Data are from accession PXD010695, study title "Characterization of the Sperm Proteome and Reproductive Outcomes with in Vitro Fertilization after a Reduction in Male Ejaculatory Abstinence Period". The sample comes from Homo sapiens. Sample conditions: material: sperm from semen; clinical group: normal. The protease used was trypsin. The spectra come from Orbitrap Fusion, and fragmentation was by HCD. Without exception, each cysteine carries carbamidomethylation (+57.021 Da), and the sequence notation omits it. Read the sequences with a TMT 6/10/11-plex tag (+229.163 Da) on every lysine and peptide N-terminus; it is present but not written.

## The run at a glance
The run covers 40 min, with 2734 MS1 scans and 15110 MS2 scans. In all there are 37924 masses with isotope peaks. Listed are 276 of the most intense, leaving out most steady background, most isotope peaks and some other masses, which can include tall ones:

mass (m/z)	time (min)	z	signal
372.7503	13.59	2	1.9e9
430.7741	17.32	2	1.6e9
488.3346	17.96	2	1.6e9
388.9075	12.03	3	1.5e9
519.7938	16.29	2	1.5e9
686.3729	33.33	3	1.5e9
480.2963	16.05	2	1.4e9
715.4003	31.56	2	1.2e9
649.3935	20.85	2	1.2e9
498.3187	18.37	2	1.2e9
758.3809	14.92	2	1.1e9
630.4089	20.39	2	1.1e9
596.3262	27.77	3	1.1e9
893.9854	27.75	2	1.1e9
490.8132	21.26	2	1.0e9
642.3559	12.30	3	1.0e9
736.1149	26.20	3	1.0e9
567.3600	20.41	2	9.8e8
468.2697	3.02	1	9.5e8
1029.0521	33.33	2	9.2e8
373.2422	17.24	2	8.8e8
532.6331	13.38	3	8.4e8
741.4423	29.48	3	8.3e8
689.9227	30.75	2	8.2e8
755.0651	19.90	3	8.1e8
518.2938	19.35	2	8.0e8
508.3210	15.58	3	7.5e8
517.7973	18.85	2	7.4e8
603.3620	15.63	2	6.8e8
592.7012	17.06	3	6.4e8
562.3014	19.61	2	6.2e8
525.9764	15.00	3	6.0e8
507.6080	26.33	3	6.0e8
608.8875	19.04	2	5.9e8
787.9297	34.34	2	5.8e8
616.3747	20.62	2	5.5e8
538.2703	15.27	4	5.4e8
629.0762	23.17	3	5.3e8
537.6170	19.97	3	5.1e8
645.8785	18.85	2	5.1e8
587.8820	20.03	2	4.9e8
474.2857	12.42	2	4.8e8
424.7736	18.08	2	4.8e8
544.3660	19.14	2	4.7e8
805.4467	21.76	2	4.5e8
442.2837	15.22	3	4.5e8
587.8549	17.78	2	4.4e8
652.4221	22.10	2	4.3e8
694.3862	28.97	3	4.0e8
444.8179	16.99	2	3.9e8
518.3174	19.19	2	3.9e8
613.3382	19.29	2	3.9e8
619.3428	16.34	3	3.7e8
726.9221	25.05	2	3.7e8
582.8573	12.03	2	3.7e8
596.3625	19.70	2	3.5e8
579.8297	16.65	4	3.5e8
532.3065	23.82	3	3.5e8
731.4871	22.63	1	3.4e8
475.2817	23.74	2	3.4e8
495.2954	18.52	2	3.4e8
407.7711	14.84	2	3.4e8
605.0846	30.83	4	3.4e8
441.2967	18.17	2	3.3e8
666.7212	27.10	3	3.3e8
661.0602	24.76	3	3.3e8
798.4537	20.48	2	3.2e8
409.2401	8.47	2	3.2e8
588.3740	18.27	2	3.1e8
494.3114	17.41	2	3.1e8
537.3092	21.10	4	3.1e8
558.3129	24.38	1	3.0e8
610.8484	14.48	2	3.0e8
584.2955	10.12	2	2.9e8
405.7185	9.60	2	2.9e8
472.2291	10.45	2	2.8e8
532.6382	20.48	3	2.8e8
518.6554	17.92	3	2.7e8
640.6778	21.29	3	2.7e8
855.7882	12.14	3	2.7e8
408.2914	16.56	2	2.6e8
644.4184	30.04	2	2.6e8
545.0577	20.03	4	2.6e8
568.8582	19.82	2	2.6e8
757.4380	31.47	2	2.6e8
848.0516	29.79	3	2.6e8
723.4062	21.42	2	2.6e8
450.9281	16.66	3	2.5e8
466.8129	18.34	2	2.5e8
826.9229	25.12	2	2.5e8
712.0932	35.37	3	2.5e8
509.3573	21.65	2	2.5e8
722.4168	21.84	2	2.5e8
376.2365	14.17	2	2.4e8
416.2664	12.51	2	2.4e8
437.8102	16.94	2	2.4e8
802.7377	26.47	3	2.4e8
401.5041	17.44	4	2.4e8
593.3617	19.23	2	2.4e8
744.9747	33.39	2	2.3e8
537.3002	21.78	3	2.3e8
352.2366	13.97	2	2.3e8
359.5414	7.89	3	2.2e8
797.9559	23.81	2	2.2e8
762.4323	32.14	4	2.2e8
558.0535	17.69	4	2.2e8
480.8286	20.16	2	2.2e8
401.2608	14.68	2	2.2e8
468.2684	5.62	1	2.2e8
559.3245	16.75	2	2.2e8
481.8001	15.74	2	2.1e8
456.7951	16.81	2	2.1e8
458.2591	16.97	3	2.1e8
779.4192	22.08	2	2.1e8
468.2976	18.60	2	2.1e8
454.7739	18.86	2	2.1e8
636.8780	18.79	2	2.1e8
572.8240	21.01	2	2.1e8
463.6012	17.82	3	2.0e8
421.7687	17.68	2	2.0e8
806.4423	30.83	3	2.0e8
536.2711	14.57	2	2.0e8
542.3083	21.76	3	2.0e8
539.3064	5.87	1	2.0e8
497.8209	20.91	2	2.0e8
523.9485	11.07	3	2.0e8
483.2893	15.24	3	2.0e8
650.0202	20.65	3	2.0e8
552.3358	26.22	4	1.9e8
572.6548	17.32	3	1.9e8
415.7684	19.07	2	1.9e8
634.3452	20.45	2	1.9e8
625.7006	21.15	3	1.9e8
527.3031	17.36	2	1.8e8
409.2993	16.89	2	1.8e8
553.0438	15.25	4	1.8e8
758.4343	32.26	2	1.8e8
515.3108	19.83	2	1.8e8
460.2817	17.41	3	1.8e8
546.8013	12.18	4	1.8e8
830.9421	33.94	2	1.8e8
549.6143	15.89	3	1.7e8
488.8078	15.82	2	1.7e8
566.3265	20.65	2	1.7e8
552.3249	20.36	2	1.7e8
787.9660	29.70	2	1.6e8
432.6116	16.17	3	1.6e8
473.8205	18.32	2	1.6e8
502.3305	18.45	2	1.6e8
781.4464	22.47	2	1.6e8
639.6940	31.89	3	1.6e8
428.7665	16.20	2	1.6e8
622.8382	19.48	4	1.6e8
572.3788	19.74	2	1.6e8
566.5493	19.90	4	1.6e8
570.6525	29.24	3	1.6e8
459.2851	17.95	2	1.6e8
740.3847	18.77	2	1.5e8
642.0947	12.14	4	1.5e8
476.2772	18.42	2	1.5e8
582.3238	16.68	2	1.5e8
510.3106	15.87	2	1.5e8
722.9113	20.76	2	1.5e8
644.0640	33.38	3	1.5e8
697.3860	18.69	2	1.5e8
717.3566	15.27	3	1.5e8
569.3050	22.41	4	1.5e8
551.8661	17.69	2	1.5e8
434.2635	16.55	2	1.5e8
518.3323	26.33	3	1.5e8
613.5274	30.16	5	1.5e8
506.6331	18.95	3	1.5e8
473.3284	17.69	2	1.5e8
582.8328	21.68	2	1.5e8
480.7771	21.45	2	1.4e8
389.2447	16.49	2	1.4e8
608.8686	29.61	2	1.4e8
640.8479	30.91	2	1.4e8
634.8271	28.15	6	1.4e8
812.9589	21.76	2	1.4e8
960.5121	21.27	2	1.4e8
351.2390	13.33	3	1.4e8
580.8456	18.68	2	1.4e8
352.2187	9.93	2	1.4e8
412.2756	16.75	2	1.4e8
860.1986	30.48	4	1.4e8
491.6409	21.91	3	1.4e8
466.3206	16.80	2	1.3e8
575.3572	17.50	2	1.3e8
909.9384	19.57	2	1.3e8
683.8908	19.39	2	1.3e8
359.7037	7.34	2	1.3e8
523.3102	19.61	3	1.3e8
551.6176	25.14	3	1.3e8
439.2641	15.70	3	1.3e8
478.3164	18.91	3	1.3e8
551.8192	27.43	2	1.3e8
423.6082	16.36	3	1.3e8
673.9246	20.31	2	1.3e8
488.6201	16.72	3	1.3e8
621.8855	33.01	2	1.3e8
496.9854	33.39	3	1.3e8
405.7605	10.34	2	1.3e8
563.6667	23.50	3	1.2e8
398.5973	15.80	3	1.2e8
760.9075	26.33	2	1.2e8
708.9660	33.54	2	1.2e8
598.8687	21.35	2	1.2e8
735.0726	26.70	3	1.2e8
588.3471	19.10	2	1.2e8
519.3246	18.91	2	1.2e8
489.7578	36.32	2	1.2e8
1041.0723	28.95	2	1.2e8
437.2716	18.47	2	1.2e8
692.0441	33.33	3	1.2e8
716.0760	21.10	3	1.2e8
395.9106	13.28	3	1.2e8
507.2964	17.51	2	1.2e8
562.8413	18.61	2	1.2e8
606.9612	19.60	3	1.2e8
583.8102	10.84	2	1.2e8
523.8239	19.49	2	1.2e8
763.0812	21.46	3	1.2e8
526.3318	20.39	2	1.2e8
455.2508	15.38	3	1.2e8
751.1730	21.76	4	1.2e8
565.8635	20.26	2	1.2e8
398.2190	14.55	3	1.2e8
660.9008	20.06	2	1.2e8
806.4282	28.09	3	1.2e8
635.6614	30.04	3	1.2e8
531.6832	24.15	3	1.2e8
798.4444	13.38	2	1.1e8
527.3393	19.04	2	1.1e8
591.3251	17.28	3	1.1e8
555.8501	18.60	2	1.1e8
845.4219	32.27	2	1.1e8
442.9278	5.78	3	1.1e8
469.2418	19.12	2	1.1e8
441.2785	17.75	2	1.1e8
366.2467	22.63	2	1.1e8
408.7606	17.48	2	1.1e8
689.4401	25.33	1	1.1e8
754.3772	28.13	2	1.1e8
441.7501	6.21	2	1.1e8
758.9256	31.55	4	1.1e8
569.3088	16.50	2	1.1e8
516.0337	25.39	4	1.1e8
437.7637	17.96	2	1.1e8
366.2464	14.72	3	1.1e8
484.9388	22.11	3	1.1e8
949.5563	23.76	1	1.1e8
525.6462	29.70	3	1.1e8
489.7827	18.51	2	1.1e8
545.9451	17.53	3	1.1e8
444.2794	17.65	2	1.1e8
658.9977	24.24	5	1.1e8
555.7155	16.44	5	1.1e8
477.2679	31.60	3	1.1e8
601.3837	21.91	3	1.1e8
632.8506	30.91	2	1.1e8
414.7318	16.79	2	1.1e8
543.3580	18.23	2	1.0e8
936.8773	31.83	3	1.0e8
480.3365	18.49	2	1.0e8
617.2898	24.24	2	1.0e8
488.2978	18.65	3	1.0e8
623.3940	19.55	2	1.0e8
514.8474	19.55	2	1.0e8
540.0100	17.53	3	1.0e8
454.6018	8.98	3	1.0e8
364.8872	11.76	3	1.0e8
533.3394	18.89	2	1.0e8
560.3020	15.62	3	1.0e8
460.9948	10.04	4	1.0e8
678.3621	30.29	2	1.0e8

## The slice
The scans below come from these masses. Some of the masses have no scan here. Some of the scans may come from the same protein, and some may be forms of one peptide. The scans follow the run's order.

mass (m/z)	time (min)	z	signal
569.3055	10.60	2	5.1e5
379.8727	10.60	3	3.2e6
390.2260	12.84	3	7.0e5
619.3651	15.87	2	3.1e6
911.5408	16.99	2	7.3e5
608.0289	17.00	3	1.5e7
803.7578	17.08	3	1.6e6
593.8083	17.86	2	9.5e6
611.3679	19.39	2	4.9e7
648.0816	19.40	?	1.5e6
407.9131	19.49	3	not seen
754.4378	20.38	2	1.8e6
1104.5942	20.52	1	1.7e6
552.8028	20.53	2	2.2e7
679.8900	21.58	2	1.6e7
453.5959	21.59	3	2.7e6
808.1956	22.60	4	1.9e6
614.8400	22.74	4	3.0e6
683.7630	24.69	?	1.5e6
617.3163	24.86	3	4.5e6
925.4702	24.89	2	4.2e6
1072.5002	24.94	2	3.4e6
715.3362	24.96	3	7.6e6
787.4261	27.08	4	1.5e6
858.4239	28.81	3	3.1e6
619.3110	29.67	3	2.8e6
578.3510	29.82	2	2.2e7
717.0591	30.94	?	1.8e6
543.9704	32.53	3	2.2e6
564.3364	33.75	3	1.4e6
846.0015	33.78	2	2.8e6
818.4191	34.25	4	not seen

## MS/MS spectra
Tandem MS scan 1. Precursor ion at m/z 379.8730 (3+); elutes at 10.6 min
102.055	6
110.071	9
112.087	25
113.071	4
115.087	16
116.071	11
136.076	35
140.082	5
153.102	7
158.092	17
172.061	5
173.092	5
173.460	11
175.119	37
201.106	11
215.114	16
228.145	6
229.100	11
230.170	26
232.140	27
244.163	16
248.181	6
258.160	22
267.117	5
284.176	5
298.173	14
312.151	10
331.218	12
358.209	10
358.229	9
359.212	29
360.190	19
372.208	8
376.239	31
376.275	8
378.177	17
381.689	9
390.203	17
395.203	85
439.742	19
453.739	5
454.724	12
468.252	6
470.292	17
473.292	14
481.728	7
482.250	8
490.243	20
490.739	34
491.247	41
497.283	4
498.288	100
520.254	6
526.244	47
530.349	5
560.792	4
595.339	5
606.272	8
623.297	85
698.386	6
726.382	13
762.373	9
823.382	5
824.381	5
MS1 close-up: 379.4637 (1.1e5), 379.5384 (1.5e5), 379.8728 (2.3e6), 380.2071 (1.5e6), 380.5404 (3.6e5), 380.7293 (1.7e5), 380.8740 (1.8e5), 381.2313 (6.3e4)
Labelled peaks:
m/z 175.12: y1 +R
m/z 232.14: y2 +G
m/z 395.20: y3 +Y
m/z 526.24: y4 +M
m/z 623.30: y5 +P
m/z 312.15: y5++
m/z 390.20: y6++ +R
m/z 359.21: b1 +E
m/z 258.16: b2++ +R
m/z 372.21: b4++ +PM
m/z 453.74: b5++ +Y
m/z 482.25: b6++ +G
m/z 158.09: y1-NH3
m/z 215.11: y2-NH3
m/z 378.18: y3-NH3
m/z 606.27: y5-NH3
m/z 762.37: y6-NH3
m/z 381.69: y6-NH3++
m/z 498.29: b2-NH3
m/z 595.34: b3-NH3
m/z 298.17: b3-NH3++
m/z 726.38: b4-NH3
m/z 331.22: a1
m/z 201.11: int(PM-CO)
m/z 229.10: int(PM)
m/z 102.06: imm E
m/z 112.09: imm R-NH3
m/z 136.08: imm Y
m/z 230.17: intact tag
Shortlist:
- ERPMYGR	99%

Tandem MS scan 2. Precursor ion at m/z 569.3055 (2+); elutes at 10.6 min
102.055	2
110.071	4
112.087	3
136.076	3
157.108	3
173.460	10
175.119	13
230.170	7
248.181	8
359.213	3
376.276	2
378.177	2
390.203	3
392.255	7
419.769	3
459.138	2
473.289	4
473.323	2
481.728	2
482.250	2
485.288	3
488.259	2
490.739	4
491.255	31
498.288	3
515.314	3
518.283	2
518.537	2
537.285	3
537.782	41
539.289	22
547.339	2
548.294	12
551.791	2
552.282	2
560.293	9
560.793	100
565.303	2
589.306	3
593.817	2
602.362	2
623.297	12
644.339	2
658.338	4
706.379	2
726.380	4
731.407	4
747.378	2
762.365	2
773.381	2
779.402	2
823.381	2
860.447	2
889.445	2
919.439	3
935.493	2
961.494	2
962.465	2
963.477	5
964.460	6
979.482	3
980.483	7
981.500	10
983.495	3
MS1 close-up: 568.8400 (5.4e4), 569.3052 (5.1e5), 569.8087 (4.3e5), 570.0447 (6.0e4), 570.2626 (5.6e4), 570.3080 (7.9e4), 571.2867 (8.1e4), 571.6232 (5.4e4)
Same neutral mass as scan 1, in a different charge state and at about the same time. Recurring here: scan 1's b1, b6++, y1, y5 and y6++.
Labelled peaks:
m/z 175.12: y1 +R
m/z 623.30: y5
m/z 779.40: y6 +R
m/z 390.20: y6++
m/z 359.21: b1 +E
m/z 515.31: b2 +R
m/z 482.25: b6++
m/z 157.11: y1-H2O
m/z 378.18: y3-NH3
m/z 762.37: y6-NH3
m/z 498.29: b2-NH3
m/z 726.38: b4-NH3
m/z 889.45: b5-NH3
m/z 560.79: parent-NH3++
m/z 102.06: imm E
m/z 112.09: imm R-NH3
m/z 136.08: imm Y
m/z 230.17: intact tag
Shortlist:
- ERPMYGR	70%

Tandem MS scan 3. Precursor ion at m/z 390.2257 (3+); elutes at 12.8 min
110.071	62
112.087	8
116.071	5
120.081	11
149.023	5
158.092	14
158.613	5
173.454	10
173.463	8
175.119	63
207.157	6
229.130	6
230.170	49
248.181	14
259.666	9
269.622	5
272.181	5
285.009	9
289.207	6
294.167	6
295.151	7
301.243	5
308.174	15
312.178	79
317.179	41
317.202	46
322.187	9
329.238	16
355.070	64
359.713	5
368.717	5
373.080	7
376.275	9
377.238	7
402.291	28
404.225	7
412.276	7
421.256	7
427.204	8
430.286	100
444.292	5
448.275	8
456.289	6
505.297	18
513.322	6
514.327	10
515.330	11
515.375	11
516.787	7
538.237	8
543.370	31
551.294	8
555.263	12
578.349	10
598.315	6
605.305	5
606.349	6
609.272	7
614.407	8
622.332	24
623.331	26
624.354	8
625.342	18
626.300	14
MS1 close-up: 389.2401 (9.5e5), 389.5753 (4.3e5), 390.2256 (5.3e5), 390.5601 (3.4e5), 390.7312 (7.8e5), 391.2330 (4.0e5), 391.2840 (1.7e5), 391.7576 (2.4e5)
Labelled peaks:
m/z 175.12: y1 +R
m/z 312.18: y2 +H
m/z 427.20: y3 +D
m/z 555.26: y4 +Q
m/z 626.30: y5 +A
m/z 317.20: b1 +S
m/z 430.29: b2 +L
m/z 543.37: b3 +I
m/z 614.41: b4 +A
m/z 158.09: y1-NH3
m/z 294.17: y2-H2O
m/z 295.15: y2-NH3
m/z 538.24: y4-NH3
m/z 269.62: y4-NH3++
m/z 609.27: y5-NH3
m/z 412.28: b2-H2O
m/z 289.21: a1
m/z 402.29: a2
m/z 515.38: a3
m/z 110.07: imm H
m/z 112.09: imm R-NH3
m/z 230.17: intact tag
Shortlist:
- SLIAQDHR	99%

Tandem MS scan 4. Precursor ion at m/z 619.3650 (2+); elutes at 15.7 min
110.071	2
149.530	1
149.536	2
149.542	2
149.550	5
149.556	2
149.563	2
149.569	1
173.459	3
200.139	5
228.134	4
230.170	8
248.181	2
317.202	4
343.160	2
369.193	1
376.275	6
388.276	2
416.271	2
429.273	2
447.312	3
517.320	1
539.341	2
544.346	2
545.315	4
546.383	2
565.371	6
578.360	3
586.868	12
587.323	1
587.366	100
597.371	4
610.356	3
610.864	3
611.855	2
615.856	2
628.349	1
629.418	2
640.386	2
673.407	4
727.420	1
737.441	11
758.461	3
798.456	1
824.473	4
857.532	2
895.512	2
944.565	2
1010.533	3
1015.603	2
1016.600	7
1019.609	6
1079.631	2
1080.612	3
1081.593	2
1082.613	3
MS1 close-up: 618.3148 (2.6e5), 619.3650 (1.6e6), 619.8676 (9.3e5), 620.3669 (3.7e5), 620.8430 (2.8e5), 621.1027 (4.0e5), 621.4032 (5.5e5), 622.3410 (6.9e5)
Labelled peaks:
m/z 376.28: y1 +K
m/z 447.31: y2 +A
m/z 546.38: y3 +V
m/z 317.20: b1 +S
m/z 416.27: b2 +V
m/z 545.32: b3 +E
m/z 629.42: y4-CH4SO
m/z 758.46: y5-CH4SO
m/z 857.53: y6-CH4SO
m/z 628.35: b4-CH4SO
m/z 727.42: b5-CH4SO
m/z 798.46: b6-CH4SO
m/z 388.28: a2
m/z 517.32: a3
m/z 587.37: parent-CH4SO++
m/z 610.36: parent-H2O++
m/z 230.17: intact tag
Shortlist:
- SVEM(ox)VAK	90%

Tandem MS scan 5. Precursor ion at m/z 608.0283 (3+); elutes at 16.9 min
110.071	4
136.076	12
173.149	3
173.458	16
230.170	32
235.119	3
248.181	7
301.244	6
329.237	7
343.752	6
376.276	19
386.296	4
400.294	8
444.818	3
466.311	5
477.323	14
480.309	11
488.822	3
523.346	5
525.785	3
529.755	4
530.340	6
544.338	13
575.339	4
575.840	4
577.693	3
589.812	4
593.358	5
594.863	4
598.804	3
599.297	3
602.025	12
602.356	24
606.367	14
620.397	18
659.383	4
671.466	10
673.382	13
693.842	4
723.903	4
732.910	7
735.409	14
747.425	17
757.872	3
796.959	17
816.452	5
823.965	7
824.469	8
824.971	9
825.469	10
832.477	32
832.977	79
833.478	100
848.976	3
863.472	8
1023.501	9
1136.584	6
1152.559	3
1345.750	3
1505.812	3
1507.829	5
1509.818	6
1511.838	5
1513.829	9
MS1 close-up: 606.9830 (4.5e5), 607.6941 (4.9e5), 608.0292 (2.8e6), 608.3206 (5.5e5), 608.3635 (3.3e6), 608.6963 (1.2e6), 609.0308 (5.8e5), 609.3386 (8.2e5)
Labelled peaks:
m/z 376.28: y1 +K
m/z 477.32: y2 +T
m/z 606.37: y3 +E
m/z 735.41: y4 +E
m/z 863.47: y5 +Q
m/z 1023.50: y6 +C
m/z 1136.58: y7 +L
m/z 747.43: y8++ +K
m/z 329.24: b1 +V
m/z 343.75: b2++ +K
m/z 400.29: b3++ +L
m/z 480.31: b4++ +C
m/z 544.34: b5++ +Q
m/z 1345.75: b7 +EE
m/z 673.38: b7++
m/z 723.90: b8++ +T
m/z 301.24: a1
m/z 602.03: parent-H2O+++
m/z 602.36: parent-NH3+++
m/z 230.17: intact tag
Shortlist:
- VKLCQEETK	99%

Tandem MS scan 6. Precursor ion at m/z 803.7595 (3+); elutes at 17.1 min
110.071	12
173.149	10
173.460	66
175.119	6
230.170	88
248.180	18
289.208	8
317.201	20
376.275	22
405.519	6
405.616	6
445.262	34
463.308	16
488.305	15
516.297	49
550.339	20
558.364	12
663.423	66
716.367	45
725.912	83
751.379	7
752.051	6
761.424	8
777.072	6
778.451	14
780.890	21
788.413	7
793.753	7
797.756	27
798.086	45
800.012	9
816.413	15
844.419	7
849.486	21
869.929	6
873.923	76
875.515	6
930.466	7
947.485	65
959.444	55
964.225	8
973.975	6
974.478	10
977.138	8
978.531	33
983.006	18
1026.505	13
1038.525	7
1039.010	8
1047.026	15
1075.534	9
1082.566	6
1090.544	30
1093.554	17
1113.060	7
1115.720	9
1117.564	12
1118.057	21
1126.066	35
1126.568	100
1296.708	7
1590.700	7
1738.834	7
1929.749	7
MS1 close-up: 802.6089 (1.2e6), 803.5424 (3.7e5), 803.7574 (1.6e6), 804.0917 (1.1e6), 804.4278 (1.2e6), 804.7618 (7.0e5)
Labelled peaks:
m/z 376.28: y1 +K
m/z 463.31: y2 +S
m/z 550.34: y3 +S
m/z 663.42: y4 +L
m/z 778.45: y5 +D
m/z 849.49: y6 +A
m/z 978.53: y7 +E
m/z 1093.55: y8 +D
m/z 725.91: y9++ +K
m/z 947.49: y13++
m/z 983.01: y14++ +A
m/z 1047.03: y15++ +Q
m/z 317.20: b1 +S
m/z 445.26: b2 +Q
m/z 516.30: b3 +A
m/z 844.42: b6 +PCA
m/z 959.44: b7 +N(deam)
m/z 716.37: b9++ +KD
m/z 780.89: b10++ +E
m/z 816.41: b11++ +A
m/z 873.92: b12++ +D
m/z 930.47: b13++ +L
m/z 973.98: b14++ +S
m/z 761.42: y5-NH3
m/z 1038.53: y15-NH3++
m/z 289.21: a1
m/z 488.31: a3
m/z 797.76: parent-H2O+++
m/z 798.09: parent-NH3+++
m/z 230.17: intact tag
m/z 974.48: b14++ isotope
Shortlist:
- SQAPCAN(deam)KDEADLSSK	99%

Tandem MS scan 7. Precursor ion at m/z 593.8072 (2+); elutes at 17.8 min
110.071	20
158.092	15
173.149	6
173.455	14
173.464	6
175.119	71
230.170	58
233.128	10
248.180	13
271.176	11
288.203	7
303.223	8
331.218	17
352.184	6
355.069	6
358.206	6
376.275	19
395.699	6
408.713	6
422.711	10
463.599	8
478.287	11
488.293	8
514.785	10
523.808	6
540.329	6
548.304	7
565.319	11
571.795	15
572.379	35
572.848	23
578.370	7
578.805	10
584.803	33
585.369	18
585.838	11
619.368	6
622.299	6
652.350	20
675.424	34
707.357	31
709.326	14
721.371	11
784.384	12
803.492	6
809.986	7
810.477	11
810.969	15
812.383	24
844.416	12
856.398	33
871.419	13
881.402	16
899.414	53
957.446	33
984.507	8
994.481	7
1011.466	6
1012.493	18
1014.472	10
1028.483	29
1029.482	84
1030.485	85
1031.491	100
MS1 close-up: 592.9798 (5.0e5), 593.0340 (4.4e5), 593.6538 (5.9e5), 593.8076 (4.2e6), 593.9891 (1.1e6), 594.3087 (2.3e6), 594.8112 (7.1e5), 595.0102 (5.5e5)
Labelled peaks:
m/z 175.12: y1 +R
m/z 288.20: y2 +L
m/z 622.30: y5 +SCS
m/z 709.33: y6 +S
m/z 856.40: y7 +F
m/z 331.22: b1 +T
m/z 478.29: b2 +F
m/z 565.32: b3 +S
m/z 652.35: b4 +S
m/z 812.38: b5 +C
m/z 899.41: b6 +S
m/z 1012.49: b7 +L
m/z 158.09: y1-NH3
m/z 271.18: y2-NH3
m/z 358.21: y3-NH3
m/z 881.40: b6-H2O
m/z 994.48: b7-H2O
m/z 303.22: a1
m/z 784.38: a5
m/z 871.42: a6
m/z 984.51: a7
m/z 584.80: parent-H2O++
m/z 230.17: intact tag
Shortlist:
- TFSSCSLR	99%
Probably co-isolated: NTFDHPYPTTK (3+, m/z 593.66): y1 376.28, y3 578.37, y4 675.42, b4 707.36, b5 844.42

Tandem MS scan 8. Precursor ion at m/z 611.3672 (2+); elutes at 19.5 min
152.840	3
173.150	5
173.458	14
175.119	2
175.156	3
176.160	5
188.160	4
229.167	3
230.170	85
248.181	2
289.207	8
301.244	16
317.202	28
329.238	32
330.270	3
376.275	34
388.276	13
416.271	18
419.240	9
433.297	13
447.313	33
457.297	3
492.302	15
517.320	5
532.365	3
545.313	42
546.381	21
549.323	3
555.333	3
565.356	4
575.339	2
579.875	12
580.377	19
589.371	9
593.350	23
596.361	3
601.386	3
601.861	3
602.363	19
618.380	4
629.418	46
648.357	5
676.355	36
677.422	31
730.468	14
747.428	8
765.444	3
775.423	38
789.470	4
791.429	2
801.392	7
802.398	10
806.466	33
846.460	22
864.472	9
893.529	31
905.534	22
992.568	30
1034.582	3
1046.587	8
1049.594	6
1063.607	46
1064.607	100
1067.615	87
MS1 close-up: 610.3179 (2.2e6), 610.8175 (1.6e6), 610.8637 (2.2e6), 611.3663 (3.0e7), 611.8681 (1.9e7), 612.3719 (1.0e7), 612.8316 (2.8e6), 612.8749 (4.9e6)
Relative to scan 4, the neutral mass is about 16.00 Da lighter. Recurring here: that scan's b1, b2, b3, y1, y2 and y3.
Labelled peaks:
m/z 376.28: y1 +K
m/z 447.31: y2 +A
m/z 546.38: y3 +V
m/z 677.42: y4 +M
m/z 806.47: y5 +E
m/z 905.53: y6 +V
m/z 317.20: b1 +S
m/z 416.27: b2 +V
m/z 545.31: b3 +E
m/z 676.36: b4 +M
m/z 775.42: b5 +V
m/z 846.46: b6 +A
m/z 289.21: a1
m/z 388.28: a2
m/z 517.32: a3
m/z 648.36: a4
m/z 747.43: a5
m/z 602.36: parent-H2O++
m/z 230.17: intact tag
Shortlist:
- SVEMVAK	99%
Probably co-isolated: VYTPVGK (2+, m/z 611.39): y2 433.30, b2 492.30, y3 532.37, b3 593.35, y4 629.42, y5 730.47, b5 789.47, y6 893.53

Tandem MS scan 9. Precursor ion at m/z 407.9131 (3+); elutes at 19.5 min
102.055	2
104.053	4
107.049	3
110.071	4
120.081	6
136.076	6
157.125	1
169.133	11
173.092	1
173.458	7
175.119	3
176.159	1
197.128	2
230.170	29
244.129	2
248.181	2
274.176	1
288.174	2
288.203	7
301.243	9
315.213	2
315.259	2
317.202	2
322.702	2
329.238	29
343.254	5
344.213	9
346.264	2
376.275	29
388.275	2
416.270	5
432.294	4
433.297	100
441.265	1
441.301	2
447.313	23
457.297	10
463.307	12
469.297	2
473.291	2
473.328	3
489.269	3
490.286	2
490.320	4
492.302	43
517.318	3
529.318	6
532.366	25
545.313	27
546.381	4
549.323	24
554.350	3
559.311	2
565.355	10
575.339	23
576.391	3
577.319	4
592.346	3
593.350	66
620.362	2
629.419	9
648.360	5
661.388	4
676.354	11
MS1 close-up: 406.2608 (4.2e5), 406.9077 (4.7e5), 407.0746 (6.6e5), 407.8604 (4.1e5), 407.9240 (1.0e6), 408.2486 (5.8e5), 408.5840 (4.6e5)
The same neutral mass as scan 8, at another charge and at about the same time. Recurring here: that scan's b1, b2, b3, b4, y1, y2 and y3.
Labelled peaks:
m/z 376.28: y1 +K
m/z 447.31: y2 +A
m/z 546.38: y3 +V
m/z 317.20: b1 +S
m/z 416.27: b2 +V
m/z 545.31: b3 +E
m/z 676.35: b4 +M
m/z 388.28: a2
m/z 517.32: a3
m/z 648.36: a4
m/z 102.06: imm E
m/z 104.05: imm M
m/z 230.17: intact tag
Shortlist:
- SVEMVAK	99%

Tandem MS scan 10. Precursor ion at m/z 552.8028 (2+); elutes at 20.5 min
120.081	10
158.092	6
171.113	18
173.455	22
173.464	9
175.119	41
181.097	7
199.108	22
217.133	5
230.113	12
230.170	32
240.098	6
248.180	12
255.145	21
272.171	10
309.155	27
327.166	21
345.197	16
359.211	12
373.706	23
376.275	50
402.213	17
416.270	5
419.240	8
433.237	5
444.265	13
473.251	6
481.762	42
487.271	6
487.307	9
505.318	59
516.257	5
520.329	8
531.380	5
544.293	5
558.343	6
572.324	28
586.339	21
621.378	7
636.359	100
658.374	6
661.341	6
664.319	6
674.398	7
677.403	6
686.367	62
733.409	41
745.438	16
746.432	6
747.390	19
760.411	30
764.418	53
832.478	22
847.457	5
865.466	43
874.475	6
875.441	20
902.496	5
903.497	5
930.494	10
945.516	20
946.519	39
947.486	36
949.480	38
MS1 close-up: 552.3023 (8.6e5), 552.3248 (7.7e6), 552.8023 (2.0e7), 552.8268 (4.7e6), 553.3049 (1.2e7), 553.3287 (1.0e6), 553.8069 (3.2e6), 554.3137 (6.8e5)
Labelled peaks:
m/z 175.12: y1 +R
m/z 419.24: y3 +PF
m/z 661.34: y5 +QN
m/z 760.41: y6 +V
m/z 345.20: b1 +D
m/z 444.27: b2 +V
m/z 572.32: b3 +Q
m/z 686.37: b4 +N
m/z 930.49: b6 +PF
m/z 158.09: y1-NH3
m/z 402.21: y3-NH3
m/z 516.26: y4-NH3
m/z 416.27: a2
m/z 658.37: a4
m/z 902.50: a6
m/z 544.29: parent-NH3++
m/z 120.08: imm F
m/z 230.17: intact tag
m/z 903.50: a6 isotope
Shortlist:
- DVQNPFR	98%
Probably co-isolated: EAGVFVPR (2+, m/z 552.33): y2 272.17, b3 487.27, b4 586.34, y6 674.40, b5 733.41, y7 745.44, b6 832.48

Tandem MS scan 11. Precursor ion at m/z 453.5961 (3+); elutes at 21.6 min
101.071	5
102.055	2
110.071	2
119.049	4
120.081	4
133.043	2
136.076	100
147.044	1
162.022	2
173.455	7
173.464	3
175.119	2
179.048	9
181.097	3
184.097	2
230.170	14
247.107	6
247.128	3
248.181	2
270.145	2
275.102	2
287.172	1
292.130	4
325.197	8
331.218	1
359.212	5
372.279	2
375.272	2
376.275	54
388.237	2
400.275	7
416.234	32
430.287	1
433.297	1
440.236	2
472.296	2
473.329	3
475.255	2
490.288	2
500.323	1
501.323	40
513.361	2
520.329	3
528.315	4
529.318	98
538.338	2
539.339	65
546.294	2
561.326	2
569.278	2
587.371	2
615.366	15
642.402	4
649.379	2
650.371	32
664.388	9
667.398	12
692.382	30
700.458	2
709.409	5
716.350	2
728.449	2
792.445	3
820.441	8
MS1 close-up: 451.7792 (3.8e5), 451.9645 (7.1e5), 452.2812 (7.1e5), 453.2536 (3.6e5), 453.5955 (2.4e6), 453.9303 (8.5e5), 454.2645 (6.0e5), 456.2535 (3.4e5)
Labelled peaks:
m/z 376.28: y1 +K
m/z 539.34: y2 +Y
m/z 667.40: y3 +Q
m/z 359.21: b1 +E
m/z 416.23: b2 +G
m/z 529.32: b3 +L
m/z 692.38: b4 +Y
m/z 820.44: b5 +Q
m/z 650.37: y3-NH3
m/z 331.22: a1
m/z 388.24: a2
m/z 501.32: a3
m/z 664.39: a4
m/z 792.45: a5
m/z 292.13: int(YQ)
m/z 101.07: imm Q
m/z 102.06: imm E
m/z 136.08: imm Y
m/z 230.17: intact tag
Shortlist:
- EGLYQYK	99%

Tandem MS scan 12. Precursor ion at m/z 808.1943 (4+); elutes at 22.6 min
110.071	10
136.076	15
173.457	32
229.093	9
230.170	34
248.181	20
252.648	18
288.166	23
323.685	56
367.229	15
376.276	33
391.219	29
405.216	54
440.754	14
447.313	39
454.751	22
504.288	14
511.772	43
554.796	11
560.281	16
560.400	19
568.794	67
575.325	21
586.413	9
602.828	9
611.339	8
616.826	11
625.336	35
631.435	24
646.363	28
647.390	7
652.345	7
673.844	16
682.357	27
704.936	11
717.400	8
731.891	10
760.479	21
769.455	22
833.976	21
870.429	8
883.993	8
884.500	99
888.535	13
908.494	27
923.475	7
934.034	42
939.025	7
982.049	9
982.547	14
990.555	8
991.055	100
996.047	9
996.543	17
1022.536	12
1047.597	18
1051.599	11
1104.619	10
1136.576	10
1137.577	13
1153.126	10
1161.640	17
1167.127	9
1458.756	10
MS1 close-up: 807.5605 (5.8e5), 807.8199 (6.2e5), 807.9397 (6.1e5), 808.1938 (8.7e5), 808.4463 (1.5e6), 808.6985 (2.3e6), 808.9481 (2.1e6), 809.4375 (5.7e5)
Labelled peaks:
m/z 376.28: y1 +K
m/z 447.31: y2 +A
m/z 560.40: y3 +L
m/z 631.44: y4 +A
m/z 760.48: y5 +E
m/z 888.54: y6 +Q
m/z 1051.60: y7 +Y
m/z 704.94: y8++ +K
m/z 769.46: y9++ +E
m/z 833.98: y10++ +E
m/z 884.50: y11++ +T
m/z 934.03: y12++ +V
m/z 991.06: y13++ +N
m/z 1047.60: y14++ +L
m/z 1104.62: y15++ +N
m/z 1161.64: y16++ +N
m/z 367.23: b1 +H
m/z 504.29: b2 +H
m/z 252.65: b2++
m/z 575.33: b3 +A
m/z 288.17: b3++
m/z 646.36: b4 +A
m/z 323.69: b4++
m/z 405.22: b5++ +Y
m/z 908.49: b6 +V
m/z 454.75: b6++
m/z 1022.54: b7 +N
m/z 511.77: b7++
m/z 1136.58: b8 +N
m/z 568.79: b8++
m/z 625.34: b9++ +L
m/z 682.36: b10++ +N
m/z 731.89: b11++ +V
m/z 982.05: y13-H2O++
m/z 982.55: y13-NH3++
m/z 1153.13: y16-NH3++
m/z 560.28: b8-NH3++
m/z 616.83: b9-NH3++
m/z 673.84: b10-NH3++
m/z 229.09: int(NN)
m/z 717.40: int(TEEK)
m/z 110.07: imm H
m/z 136.08: imm Y
m/z 230.17: intact tag
m/z 1137.58: b8 isotope
Shortlist:
- HHAAYVNNLNVTEEKYQEALAK	99%

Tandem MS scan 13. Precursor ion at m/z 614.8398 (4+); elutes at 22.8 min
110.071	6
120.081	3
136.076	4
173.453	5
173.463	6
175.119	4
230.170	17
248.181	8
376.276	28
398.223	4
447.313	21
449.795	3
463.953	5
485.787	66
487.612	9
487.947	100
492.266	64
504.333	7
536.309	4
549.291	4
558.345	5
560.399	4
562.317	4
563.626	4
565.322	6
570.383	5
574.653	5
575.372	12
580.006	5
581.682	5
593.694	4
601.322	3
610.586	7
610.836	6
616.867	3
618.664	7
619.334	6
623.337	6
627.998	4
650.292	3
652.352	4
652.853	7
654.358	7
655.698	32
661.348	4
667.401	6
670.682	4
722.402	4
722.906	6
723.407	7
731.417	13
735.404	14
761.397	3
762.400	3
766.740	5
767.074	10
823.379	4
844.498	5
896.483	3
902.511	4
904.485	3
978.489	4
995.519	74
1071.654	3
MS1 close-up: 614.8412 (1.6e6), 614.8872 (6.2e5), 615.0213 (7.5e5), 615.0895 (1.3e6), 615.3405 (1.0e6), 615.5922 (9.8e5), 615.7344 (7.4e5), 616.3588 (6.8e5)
Labelled peaks:
m/z 376.28: y1 +K
m/z 447.31: y2 +A
m/z 575.37: y3 +Q
m/z 735.40: y4 +C
m/z 995.52: y6 +PY
m/z 655.70: y12+++
m/z 492.27: b2 +FD
m/z 398.22: b4++ +FR
m/z 731.42: b8++
m/z 487.95: b8+++
m/z 574.65: b10+++ +PY
m/z 628.00: b11+++ +C
m/z 670.68: b12+++ +Q
m/z 558.35: y3-NH3
m/z 978.49: y6-NH3
m/z 616.87: b6-NH3++
m/z 722.91: b8-NH3++
m/z 610.59: parent-NH3++++
m/z 667.40: int(PKPD)
m/z 120.08: imm F
m/z 136.08: imm Y
m/z 230.17: intact tag
m/z 610.84: parent-NH3++++ isotope
m/z 723.41: b8-NH3++ isotope
Shortlist:
- FDFRPKPDPYCQAK	99%

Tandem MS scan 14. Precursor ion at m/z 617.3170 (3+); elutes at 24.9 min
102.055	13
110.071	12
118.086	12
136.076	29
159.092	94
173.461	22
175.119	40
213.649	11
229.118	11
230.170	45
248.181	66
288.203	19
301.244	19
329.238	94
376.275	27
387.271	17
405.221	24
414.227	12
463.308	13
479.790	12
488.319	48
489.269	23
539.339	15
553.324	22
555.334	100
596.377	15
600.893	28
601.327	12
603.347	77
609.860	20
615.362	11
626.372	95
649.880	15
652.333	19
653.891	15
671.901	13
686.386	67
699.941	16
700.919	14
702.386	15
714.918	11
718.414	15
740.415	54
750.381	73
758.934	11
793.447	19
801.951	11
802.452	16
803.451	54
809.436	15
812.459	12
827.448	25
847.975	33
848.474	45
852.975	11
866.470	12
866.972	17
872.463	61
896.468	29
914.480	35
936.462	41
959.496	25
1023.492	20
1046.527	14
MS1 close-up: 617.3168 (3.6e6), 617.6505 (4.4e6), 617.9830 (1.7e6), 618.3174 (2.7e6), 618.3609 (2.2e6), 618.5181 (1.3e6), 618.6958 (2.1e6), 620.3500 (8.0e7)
Labelled peaks:
m/z 175.12: y1 +R
m/z 288.20: y2 +I
m/z 387.27: y3 +V
m/z 488.32: y4 +T
m/z 603.35: y5 +D
m/z 750.38: y6 +M(ox)
m/z 936.46: y7 +W
m/z 1023.49: y8 +S
m/z 329.24: b1 +V
m/z 555.33: b3 +PE
m/z 626.37: b4 +A
m/z 740.42: b5 +N
m/z 827.45: b6 +S
m/z 914.48: b7 +S
m/z 686.39: y6-CH4SO
m/z 872.46: y7-CH4SO
m/z 959.50: y8-CH4SO
m/z 1046.53: y9-CH4SO
m/z 809.44: b6-H2O
m/z 896.47: b7-H2O
m/z 301.24: a1
m/z 102.06: imm E
m/z 159.09: imm W
m/z 230.17: intact tag
Shortlist:
- VPEANSSWM(ox)DTVIR	99%

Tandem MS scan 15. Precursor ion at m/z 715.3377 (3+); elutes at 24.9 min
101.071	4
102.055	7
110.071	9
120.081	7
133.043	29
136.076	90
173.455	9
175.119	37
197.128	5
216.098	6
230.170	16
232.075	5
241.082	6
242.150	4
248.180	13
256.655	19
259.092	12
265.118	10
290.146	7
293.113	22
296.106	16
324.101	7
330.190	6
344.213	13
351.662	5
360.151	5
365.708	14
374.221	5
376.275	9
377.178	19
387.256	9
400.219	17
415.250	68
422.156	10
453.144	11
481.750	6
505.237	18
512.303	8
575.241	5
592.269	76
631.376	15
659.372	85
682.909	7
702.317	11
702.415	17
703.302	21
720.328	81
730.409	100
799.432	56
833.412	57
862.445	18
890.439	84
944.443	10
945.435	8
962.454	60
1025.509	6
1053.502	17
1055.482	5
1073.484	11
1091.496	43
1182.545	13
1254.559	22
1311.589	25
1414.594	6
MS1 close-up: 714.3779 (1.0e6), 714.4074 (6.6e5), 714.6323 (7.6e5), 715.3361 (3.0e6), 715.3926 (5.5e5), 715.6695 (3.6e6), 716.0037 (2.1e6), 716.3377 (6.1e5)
Labelled peaks:
m/z 175.12: y1 +R
m/z 290.15: y2 +D
m/z 377.18: y3 +S
m/z 505.24: y4 +Q
m/z 592.27: y5 +S
m/z 720.33: y6 +Q
m/z 833.41: y7 +I
m/z 962.45: y8 +E
m/z 1091.50: y9 +E
m/z 1254.56: y10 +Y
m/z 1414.59: y11 +C
m/z 344.21: b1 +N
m/z 415.25: b2 +A
m/z 512.30: b3 +P
m/z 659.37: b4 +F
m/z 730.41: b5 +A
m/z 890.44: b6 +C
m/z 1053.50: b7 +Y
m/z 1182.55: b8 +E
m/z 1311.59: b9 +E
m/z 360.15: y3-NH3
m/z 575.24: y5-NH3
m/z 702.32: y6-H2O
m/z 703.30: y6-NH3
m/z 351.66: y6-H2O++
m/z 944.44: y8-H2O
m/z 945.44: y8-NH3
m/z 1073.48: y9-H2O
m/z 387.26: a2
m/z 631.38: a4
m/z 702.42: a5
m/z 862.45: a6
m/z 1025.51: a7
m/z 216.10: int(QS)
m/z 232.08: int(AC)
m/z 241.08: int(EE-H2O)
m/z 242.15: int(IQ)
m/z 259.09: int(EE)
m/z 265.12: int(YE-CO)
m/z 293.11: int(YE)
m/z 296.11: int(CY-CO)
m/z 324.10: int(CY)
m/z 422.16: int(YEE)
m/z 453.14: int(CYE)
m/z 101.07: imm Q
m/z 102.06: imm E
m/z 120.08: imm F
m/z 133.04: imm C(cam)
m/z 136.08: imm Y
m/z 230.17: intact tag
Shortlist:
- NAPFACYEEIQSQSDR	99%

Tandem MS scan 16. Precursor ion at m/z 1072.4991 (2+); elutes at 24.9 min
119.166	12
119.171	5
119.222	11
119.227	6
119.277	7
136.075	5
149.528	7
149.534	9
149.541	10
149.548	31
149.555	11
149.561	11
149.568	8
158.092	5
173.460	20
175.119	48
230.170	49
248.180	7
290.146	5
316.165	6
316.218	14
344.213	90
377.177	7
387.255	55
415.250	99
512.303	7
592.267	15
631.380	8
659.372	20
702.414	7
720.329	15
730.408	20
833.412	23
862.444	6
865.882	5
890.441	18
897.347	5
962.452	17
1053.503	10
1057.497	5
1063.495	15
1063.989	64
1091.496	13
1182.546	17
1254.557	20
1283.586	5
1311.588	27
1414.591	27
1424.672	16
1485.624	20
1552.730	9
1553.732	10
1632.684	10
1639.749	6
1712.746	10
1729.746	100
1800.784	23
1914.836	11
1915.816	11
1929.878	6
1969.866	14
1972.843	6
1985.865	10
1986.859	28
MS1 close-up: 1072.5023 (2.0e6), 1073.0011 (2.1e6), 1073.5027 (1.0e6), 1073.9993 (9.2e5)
The same neutral mass as scan 15, in a different charge state and at about the same time. Shared peaks include that scan's y3, y5, y6, y7, y8, y9, y10 and y11.
Labelled peaks:
m/z 175.12: y1 +R
m/z 290.15: y2 +D
m/z 377.18: y3 +S
m/z 592.27: y5 +SQ
m/z 720.33: y6 +Q
m/z 833.41: y7 +I
m/z 962.45: y8 +E
m/z 1091.50: y9 +E
m/z 1254.56: y10 +Y
m/z 1414.59: y11 +C
m/z 1485.62: y12 +A
m/z 1632.68: y13 +F
m/z 1729.75: y14 +P
m/z 1800.78: y15 +A
m/z 344.21: b1 +N
m/z 415.25: b2 +A
m/z 512.30: b3 +P
m/z 659.37: b4 +F
m/z 730.41: b5 +A
m/z 890.44: b6 +C
m/z 1053.50: b7 +Y
m/z 1182.55: b8 +E
m/z 1311.59: b9 +E
m/z 1424.67: b10 +I
m/z 1552.73: b11 +Q
m/z 1639.75: b12 +S
m/z 1969.87: b15 +QSD
m/z 158.09: y1-NH3
m/z 316.22: a1
m/z 387.26: a2
m/z 631.38: a4
m/z 702.41: a5
m/z 862.44: a6
m/z 1283.59: a9
m/z 1063.50: parent-H2O++
m/z 1063.99: parent-NH3++
m/z 316.17: int(APF)
m/z 136.08: imm Y
m/z 230.17: intact tag
m/z 1553.73: b11 isotope
Shortlist:
- NAPFACYEEIQSQSDR	99%

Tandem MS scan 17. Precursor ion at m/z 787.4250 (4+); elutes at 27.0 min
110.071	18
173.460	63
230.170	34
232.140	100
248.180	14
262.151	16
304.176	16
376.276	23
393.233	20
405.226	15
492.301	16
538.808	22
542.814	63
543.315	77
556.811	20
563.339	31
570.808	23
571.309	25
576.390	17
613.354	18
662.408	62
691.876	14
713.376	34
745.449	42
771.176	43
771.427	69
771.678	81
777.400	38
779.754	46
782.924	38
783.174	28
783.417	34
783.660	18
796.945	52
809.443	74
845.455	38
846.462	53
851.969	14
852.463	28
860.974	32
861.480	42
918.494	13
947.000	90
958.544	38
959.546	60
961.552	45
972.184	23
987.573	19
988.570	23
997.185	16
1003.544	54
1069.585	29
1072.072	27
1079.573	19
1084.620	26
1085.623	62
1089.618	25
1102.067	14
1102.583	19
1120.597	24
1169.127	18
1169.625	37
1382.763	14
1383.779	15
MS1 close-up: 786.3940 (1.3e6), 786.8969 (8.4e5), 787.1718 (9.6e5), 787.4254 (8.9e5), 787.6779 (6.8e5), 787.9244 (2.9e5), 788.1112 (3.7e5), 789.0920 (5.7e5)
Labelled peaks: none made
Shortlist: no peptide assigned

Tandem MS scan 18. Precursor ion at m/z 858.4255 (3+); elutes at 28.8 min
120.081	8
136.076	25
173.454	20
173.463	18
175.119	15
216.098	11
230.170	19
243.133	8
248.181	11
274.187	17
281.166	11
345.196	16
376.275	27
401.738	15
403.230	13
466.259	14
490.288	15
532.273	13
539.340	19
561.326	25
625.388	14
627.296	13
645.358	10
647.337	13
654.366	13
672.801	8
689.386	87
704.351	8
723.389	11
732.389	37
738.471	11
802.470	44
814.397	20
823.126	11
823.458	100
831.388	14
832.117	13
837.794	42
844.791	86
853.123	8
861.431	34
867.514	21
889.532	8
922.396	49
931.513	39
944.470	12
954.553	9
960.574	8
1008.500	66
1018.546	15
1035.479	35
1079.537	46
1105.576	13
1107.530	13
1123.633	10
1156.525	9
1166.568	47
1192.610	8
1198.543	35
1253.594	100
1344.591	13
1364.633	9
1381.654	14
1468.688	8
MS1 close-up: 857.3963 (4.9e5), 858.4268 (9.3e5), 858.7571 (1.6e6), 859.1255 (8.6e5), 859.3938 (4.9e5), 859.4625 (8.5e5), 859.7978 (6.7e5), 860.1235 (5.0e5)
Labelled peaks:
m/z 175.12: y1 +R
m/z 274.19: y2 +V
m/z 403.23: y3 +E
m/z 532.27: y4 +E
m/z 645.36: y5 +L
m/z 732.39: y6 +S
m/z 861.43: y7 +E
m/z 1008.50: y8 +F
m/z 1079.54: y9 +A
m/z 1166.57: y10 +S
m/z 1253.59: y11 +S
m/z 1381.65: y12 +Q
m/z 1468.69: y13 +S
m/z 490.29: b2 +M(ox)I
m/z 561.33: b3 +A
m/z 689.39: b4 +Q
m/z 802.47: b5 +I
m/z 931.51: b6 +E
m/z 1018.55: b7 +S
m/z 1105.58: b8 +S
m/z 1192.61: b9 +S
m/z 1364.63: y12-NH3
m/z 625.39: b4-CH4SO
m/z 738.47: b5-CH4SO
m/z 867.51: b6-CH4SO
m/z 216.10: int(SQ)
m/z 243.13: int(IE)
m/z 120.08: imm F
m/z 230.17: intact tag
Shortlist:
- M(ox)IAQIESSSQSSAFESLEEVR	99%

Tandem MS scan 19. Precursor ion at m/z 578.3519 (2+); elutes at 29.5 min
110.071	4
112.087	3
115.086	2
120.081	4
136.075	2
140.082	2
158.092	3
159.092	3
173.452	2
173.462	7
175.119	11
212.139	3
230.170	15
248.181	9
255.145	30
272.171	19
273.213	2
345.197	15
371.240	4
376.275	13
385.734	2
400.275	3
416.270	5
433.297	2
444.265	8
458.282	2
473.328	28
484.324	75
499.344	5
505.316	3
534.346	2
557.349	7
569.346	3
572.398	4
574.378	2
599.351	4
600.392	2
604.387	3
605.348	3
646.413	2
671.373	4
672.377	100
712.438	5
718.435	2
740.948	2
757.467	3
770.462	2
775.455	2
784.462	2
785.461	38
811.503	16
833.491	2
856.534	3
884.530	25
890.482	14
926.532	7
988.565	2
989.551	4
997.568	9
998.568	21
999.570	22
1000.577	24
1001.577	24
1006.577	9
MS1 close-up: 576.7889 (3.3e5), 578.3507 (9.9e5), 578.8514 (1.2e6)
Labelled peaks:
m/z 175.12: y1 +R
m/z 272.17: y2 +P
m/z 371.24: y3 +V
m/z 484.32: y4 +L
m/z 599.35: y5 +D
m/z 712.44: y6 +L
m/z 811.50: y7 +V
m/z 345.20: b1 +D
m/z 444.27: b2 +V
m/z 557.35: b3 +L
m/z 672.38: b4 +D
m/z 785.46: b5 +L
m/z 884.53: b6 +V
m/z 158.09: y1-NH3
m/z 255.15: y2-NH3
m/z 416.27: a2
m/z 757.47: a5
m/z 856.53: a6
m/z 569.35: parent-H2O++
m/z 112.09: imm R-NH3
m/z 230.17: intact tag
Shortlist:
- DVLDLVPR	99%

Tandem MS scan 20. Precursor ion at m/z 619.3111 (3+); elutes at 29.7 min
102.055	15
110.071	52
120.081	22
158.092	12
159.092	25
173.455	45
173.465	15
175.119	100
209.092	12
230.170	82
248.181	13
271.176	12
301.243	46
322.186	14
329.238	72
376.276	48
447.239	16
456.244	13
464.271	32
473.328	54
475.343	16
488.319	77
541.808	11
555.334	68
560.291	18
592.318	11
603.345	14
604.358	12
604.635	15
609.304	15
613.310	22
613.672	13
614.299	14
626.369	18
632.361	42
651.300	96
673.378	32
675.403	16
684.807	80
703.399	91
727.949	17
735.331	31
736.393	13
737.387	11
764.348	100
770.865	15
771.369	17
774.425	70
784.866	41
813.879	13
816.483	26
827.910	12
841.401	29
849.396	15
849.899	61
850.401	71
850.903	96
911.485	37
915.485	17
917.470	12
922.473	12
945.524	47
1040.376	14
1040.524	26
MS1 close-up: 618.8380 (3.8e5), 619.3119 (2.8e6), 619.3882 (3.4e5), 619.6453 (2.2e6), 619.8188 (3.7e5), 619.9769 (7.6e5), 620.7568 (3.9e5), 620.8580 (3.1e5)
Labelled peaks:
m/z 175.12: y1 +R
m/z 488.32: y4 +TVI
m/z 651.30: y11++
m/z 764.35: y13++ +PE
m/z 329.24: b1 +V
m/z 555.33: b3 +PE
m/z 626.37: b4 +A
m/z 158.09: y1-NH3
m/z 271.18: y2-NH3
m/z 301.24: a1
m/z 613.31: parent-H2O+++
m/z 102.06: imm E
m/z 159.09: imm W
m/z 230.17: intact tag
Shortlist:
- VPEANSSWMDTVIR with a sodium ion in place of a proton (+21.982 Da) (unlocalised)	40%

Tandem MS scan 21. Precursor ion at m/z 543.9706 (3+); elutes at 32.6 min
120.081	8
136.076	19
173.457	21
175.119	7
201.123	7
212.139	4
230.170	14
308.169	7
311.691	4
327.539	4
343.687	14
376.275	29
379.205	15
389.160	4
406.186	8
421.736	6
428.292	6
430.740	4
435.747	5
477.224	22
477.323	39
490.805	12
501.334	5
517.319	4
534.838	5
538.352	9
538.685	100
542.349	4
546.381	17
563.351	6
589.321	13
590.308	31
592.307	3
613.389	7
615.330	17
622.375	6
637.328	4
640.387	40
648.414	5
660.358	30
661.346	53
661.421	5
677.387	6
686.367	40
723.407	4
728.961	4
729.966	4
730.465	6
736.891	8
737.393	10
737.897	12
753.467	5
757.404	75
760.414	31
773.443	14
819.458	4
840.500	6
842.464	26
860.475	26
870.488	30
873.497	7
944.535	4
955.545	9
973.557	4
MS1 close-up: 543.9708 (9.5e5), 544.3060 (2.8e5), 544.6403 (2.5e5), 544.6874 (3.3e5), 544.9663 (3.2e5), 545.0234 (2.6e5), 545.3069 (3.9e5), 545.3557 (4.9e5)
Labelled peaks:
m/z 175.12: y1 +R
m/z 406.19: y3 +CA
m/z 477.22: y4 +A
m/z 590.31: y5 +L
m/z 661.35: y6 +A
m/z 760.41: y7 +V
m/z 873.50: y8 +L
m/z 944.54: y9 +A
m/z 615.33: b4
m/z 686.37: b5 +A
m/z 757.40: b6 +A
m/z 870.49: b7 +L
m/z 389.16: y3-NH3
m/z 230.17: intact tag
Shortlist:
- ENAAAALVALACAR	99%

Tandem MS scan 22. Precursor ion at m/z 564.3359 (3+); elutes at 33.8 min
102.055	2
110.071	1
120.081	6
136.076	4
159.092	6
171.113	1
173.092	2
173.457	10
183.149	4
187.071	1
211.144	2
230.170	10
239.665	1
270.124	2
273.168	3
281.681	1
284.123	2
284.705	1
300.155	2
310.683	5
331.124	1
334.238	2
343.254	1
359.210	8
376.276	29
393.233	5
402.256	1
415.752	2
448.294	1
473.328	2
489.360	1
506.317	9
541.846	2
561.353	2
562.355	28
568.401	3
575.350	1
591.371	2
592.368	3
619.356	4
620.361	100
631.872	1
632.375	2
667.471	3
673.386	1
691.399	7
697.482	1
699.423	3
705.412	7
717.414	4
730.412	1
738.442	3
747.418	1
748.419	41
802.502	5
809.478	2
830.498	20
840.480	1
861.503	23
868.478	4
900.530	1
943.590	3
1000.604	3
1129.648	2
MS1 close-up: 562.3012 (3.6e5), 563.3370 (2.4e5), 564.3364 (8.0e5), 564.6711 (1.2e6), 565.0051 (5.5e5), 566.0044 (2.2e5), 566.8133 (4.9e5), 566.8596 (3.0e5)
Labelled peaks:
m/z 376.28: y1 +K
m/z 562.36: y2 +W
m/z 281.68: y2++
m/z 691.40: y3 +E
m/z 748.42: y4 +G
m/z 861.50: y5 +L
m/z 393.23: b1 +Y
m/z 506.32: b2 +L
m/z 620.36: b3 +N
m/z 717.41: b4 +P
m/z 830.50: b5 +L
m/z 943.59: b6 +L
m/z 1000.60: b7 +G
m/z 1129.65: b8 +E
m/z 273.17: y2-NH3++
m/z 673.39: y3-H2O
m/z 730.41: y4-H2O
m/z 592.37: a3
m/z 802.50: a5
m/z 171.11: int(LG)
m/z 183.15: int(PL-CO)
m/z 187.07: int(GE)
m/z 211.14: int(PL)
m/z 300.16: int(LGE)
m/z 102.06: imm E
m/z 136.08: imm Y
m/z 159.09: imm W
m/z 230.17: intact tag
Shortlist:
- YLNPLLGEWK	99%

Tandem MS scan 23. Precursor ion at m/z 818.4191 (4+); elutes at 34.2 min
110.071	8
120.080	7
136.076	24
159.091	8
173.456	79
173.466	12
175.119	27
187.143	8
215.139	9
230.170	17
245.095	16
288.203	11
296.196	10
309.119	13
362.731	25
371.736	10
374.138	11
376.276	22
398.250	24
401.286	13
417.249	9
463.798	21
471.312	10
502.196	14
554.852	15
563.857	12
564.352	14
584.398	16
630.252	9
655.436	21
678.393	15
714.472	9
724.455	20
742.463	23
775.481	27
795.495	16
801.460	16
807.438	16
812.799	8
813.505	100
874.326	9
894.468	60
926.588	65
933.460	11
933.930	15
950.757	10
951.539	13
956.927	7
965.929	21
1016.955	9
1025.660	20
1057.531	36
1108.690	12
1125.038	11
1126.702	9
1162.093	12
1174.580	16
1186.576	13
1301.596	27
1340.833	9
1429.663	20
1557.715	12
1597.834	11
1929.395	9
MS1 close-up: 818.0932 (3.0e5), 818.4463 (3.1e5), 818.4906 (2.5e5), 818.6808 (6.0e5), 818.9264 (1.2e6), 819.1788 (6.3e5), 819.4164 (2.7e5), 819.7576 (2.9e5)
Labelled peaks:
m/z 175.12: y1 +R
m/z 288.20: y2 +L
m/z 401.29: y3 +I
m/z 564.35: y4 +Y
m/z 678.39: y5 +N
m/z 807.44: y6 +E
m/z 894.47: y7 +S
m/z 1057.53: y8 +Y
m/z 1186.58: y9 +E
m/z 1301.60: y10 +D
m/z 1429.66: y11 +Q
m/z 1557.72: y12 +Q
m/z 965.93: y15++ +PM(ox)E
m/z 471.31: b2 +LQ
m/z 584.40: b3 +L
m/z 655.44: b4 +A
m/z 742.46: b5 +S
m/z 813.51: b6 +A
m/z 926.59: b7 +I
m/z 1025.66: b8 +V
m/z 1126.70: b9 +T
m/z 1340.83: b11 +LT
m/z 933.93: y15-CH4SO++
m/z 956.93: y15-H2O++
m/z 724.46: b5-H2O
m/z 795.50: b6-H2O
m/z 1108.69: b9-H2O
m/z 714.47: a5
m/z 187.14: int(TL-CO)
m/z 215.14: int(TL)
m/z 245.10: int(PM(ox))
m/z 374.14: int(PM(ox)E)
m/z 502.20: int(PM(ox)EQ)
m/z 630.25: int(PM(ox)EQQ)
m/z 136.08: imm Y
m/z 230.17: intact tag
Shortlist:
- LQLASAIVTLTPM(ox)EQQDEYSENYILR	90%

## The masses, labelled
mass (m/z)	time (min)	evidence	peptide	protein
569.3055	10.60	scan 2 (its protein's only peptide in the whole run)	ERPMYGR (uncertain)	EMD, if the peptide is right (rests on one peptide)
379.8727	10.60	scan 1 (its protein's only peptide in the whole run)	ERPMYGR	EMD (rests on one peptide)
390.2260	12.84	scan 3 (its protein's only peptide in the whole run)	SLIAQDHR	ARHGEF10 (rests on one peptide)
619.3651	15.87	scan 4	SVEM(ox)VAK	NUP210L
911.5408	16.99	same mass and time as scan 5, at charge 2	VKLCQEETK	TRIML1
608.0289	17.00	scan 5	VKLCQEETK	TRIML1
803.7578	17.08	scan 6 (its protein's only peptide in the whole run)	SQAPCAN(deam)KDEADLSSK	TMEM209 (rests on one peptide)
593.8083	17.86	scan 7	TFSSCSLR	ADAM32
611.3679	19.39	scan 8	SVEMVAK	NUP210L
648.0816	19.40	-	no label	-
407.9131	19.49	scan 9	SVEMVAK	NUP210L
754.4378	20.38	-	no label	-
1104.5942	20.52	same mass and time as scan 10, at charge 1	DVQNPFR	NUP210L
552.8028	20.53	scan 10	DVQNPFR	NUP210L
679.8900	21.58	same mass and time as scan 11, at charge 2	EGLYQYK	EIF3A
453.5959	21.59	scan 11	EGLYQYK	EIF3A
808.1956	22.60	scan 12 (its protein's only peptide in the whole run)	HHAAYVNNLNVTEEKYQEALAK	SOD2 (rests on one peptide)
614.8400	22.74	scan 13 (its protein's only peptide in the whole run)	FDFRPKPDPYCQAK	CLN5 (rests on one peptide)
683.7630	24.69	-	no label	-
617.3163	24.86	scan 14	VPEANSSWM(ox)DTVIR	DLAT
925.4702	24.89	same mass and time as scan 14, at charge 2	VPEANSSWM(ox)DTVIR	DLAT
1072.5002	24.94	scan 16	NAPFACYEEIQSQSDR	ADAM32
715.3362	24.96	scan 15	NAPFACYEEIQSQSDR	ADAM32
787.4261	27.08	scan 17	no label	-
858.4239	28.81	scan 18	M(ox)IAQIESSSQSSAFESLEEVR	TRIML1
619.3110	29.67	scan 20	VPEANSSWMDTVIR + a sodium ion in place of a proton (+21.982 Da) (site open) (only a guess)	DLAT, if the peptide is right
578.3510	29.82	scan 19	DVLDLVPR	NUP210L
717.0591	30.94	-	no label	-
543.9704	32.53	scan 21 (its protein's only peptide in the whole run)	ENAAAALVALACAR	HECTD4 (rests on one peptide)
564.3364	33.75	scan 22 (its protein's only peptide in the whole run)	YLNPLLGEWK	KLHL22 (rests on one peptide)
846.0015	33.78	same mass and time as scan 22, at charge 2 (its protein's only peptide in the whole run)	YLNPLLGEWK	KLHL22 (rests on one peptide)
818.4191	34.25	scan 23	LQLASAIVTLTPM(ox)EQQDEYSENYILR	NUP210L

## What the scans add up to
- Scans 4, 8, 9, 10, 19 and 23: 4 peptides of Nuclear pore membrane glycoprotein 210-like (NUP210L, Q5VU65). These scans cover residues 529-535, 835-841, 1026-1051 and 1222-1229 of its 1888 residues.
- Scans 5 and 18: 2 peptides of Probable E3 ubiquitin-protein ligase TRIML1 (TRIML1, Q8N9V2). These scans cover residues 164-172 and 228-248 of its 468 residues.
- Scans 7, 15 and 16: 2 peptides of Disintegrin and metalloproteinase domain-containing protein 32 (ADAM32, Q8TC27). These scans cover residues 358-365 and 512-527 of its 787 residues.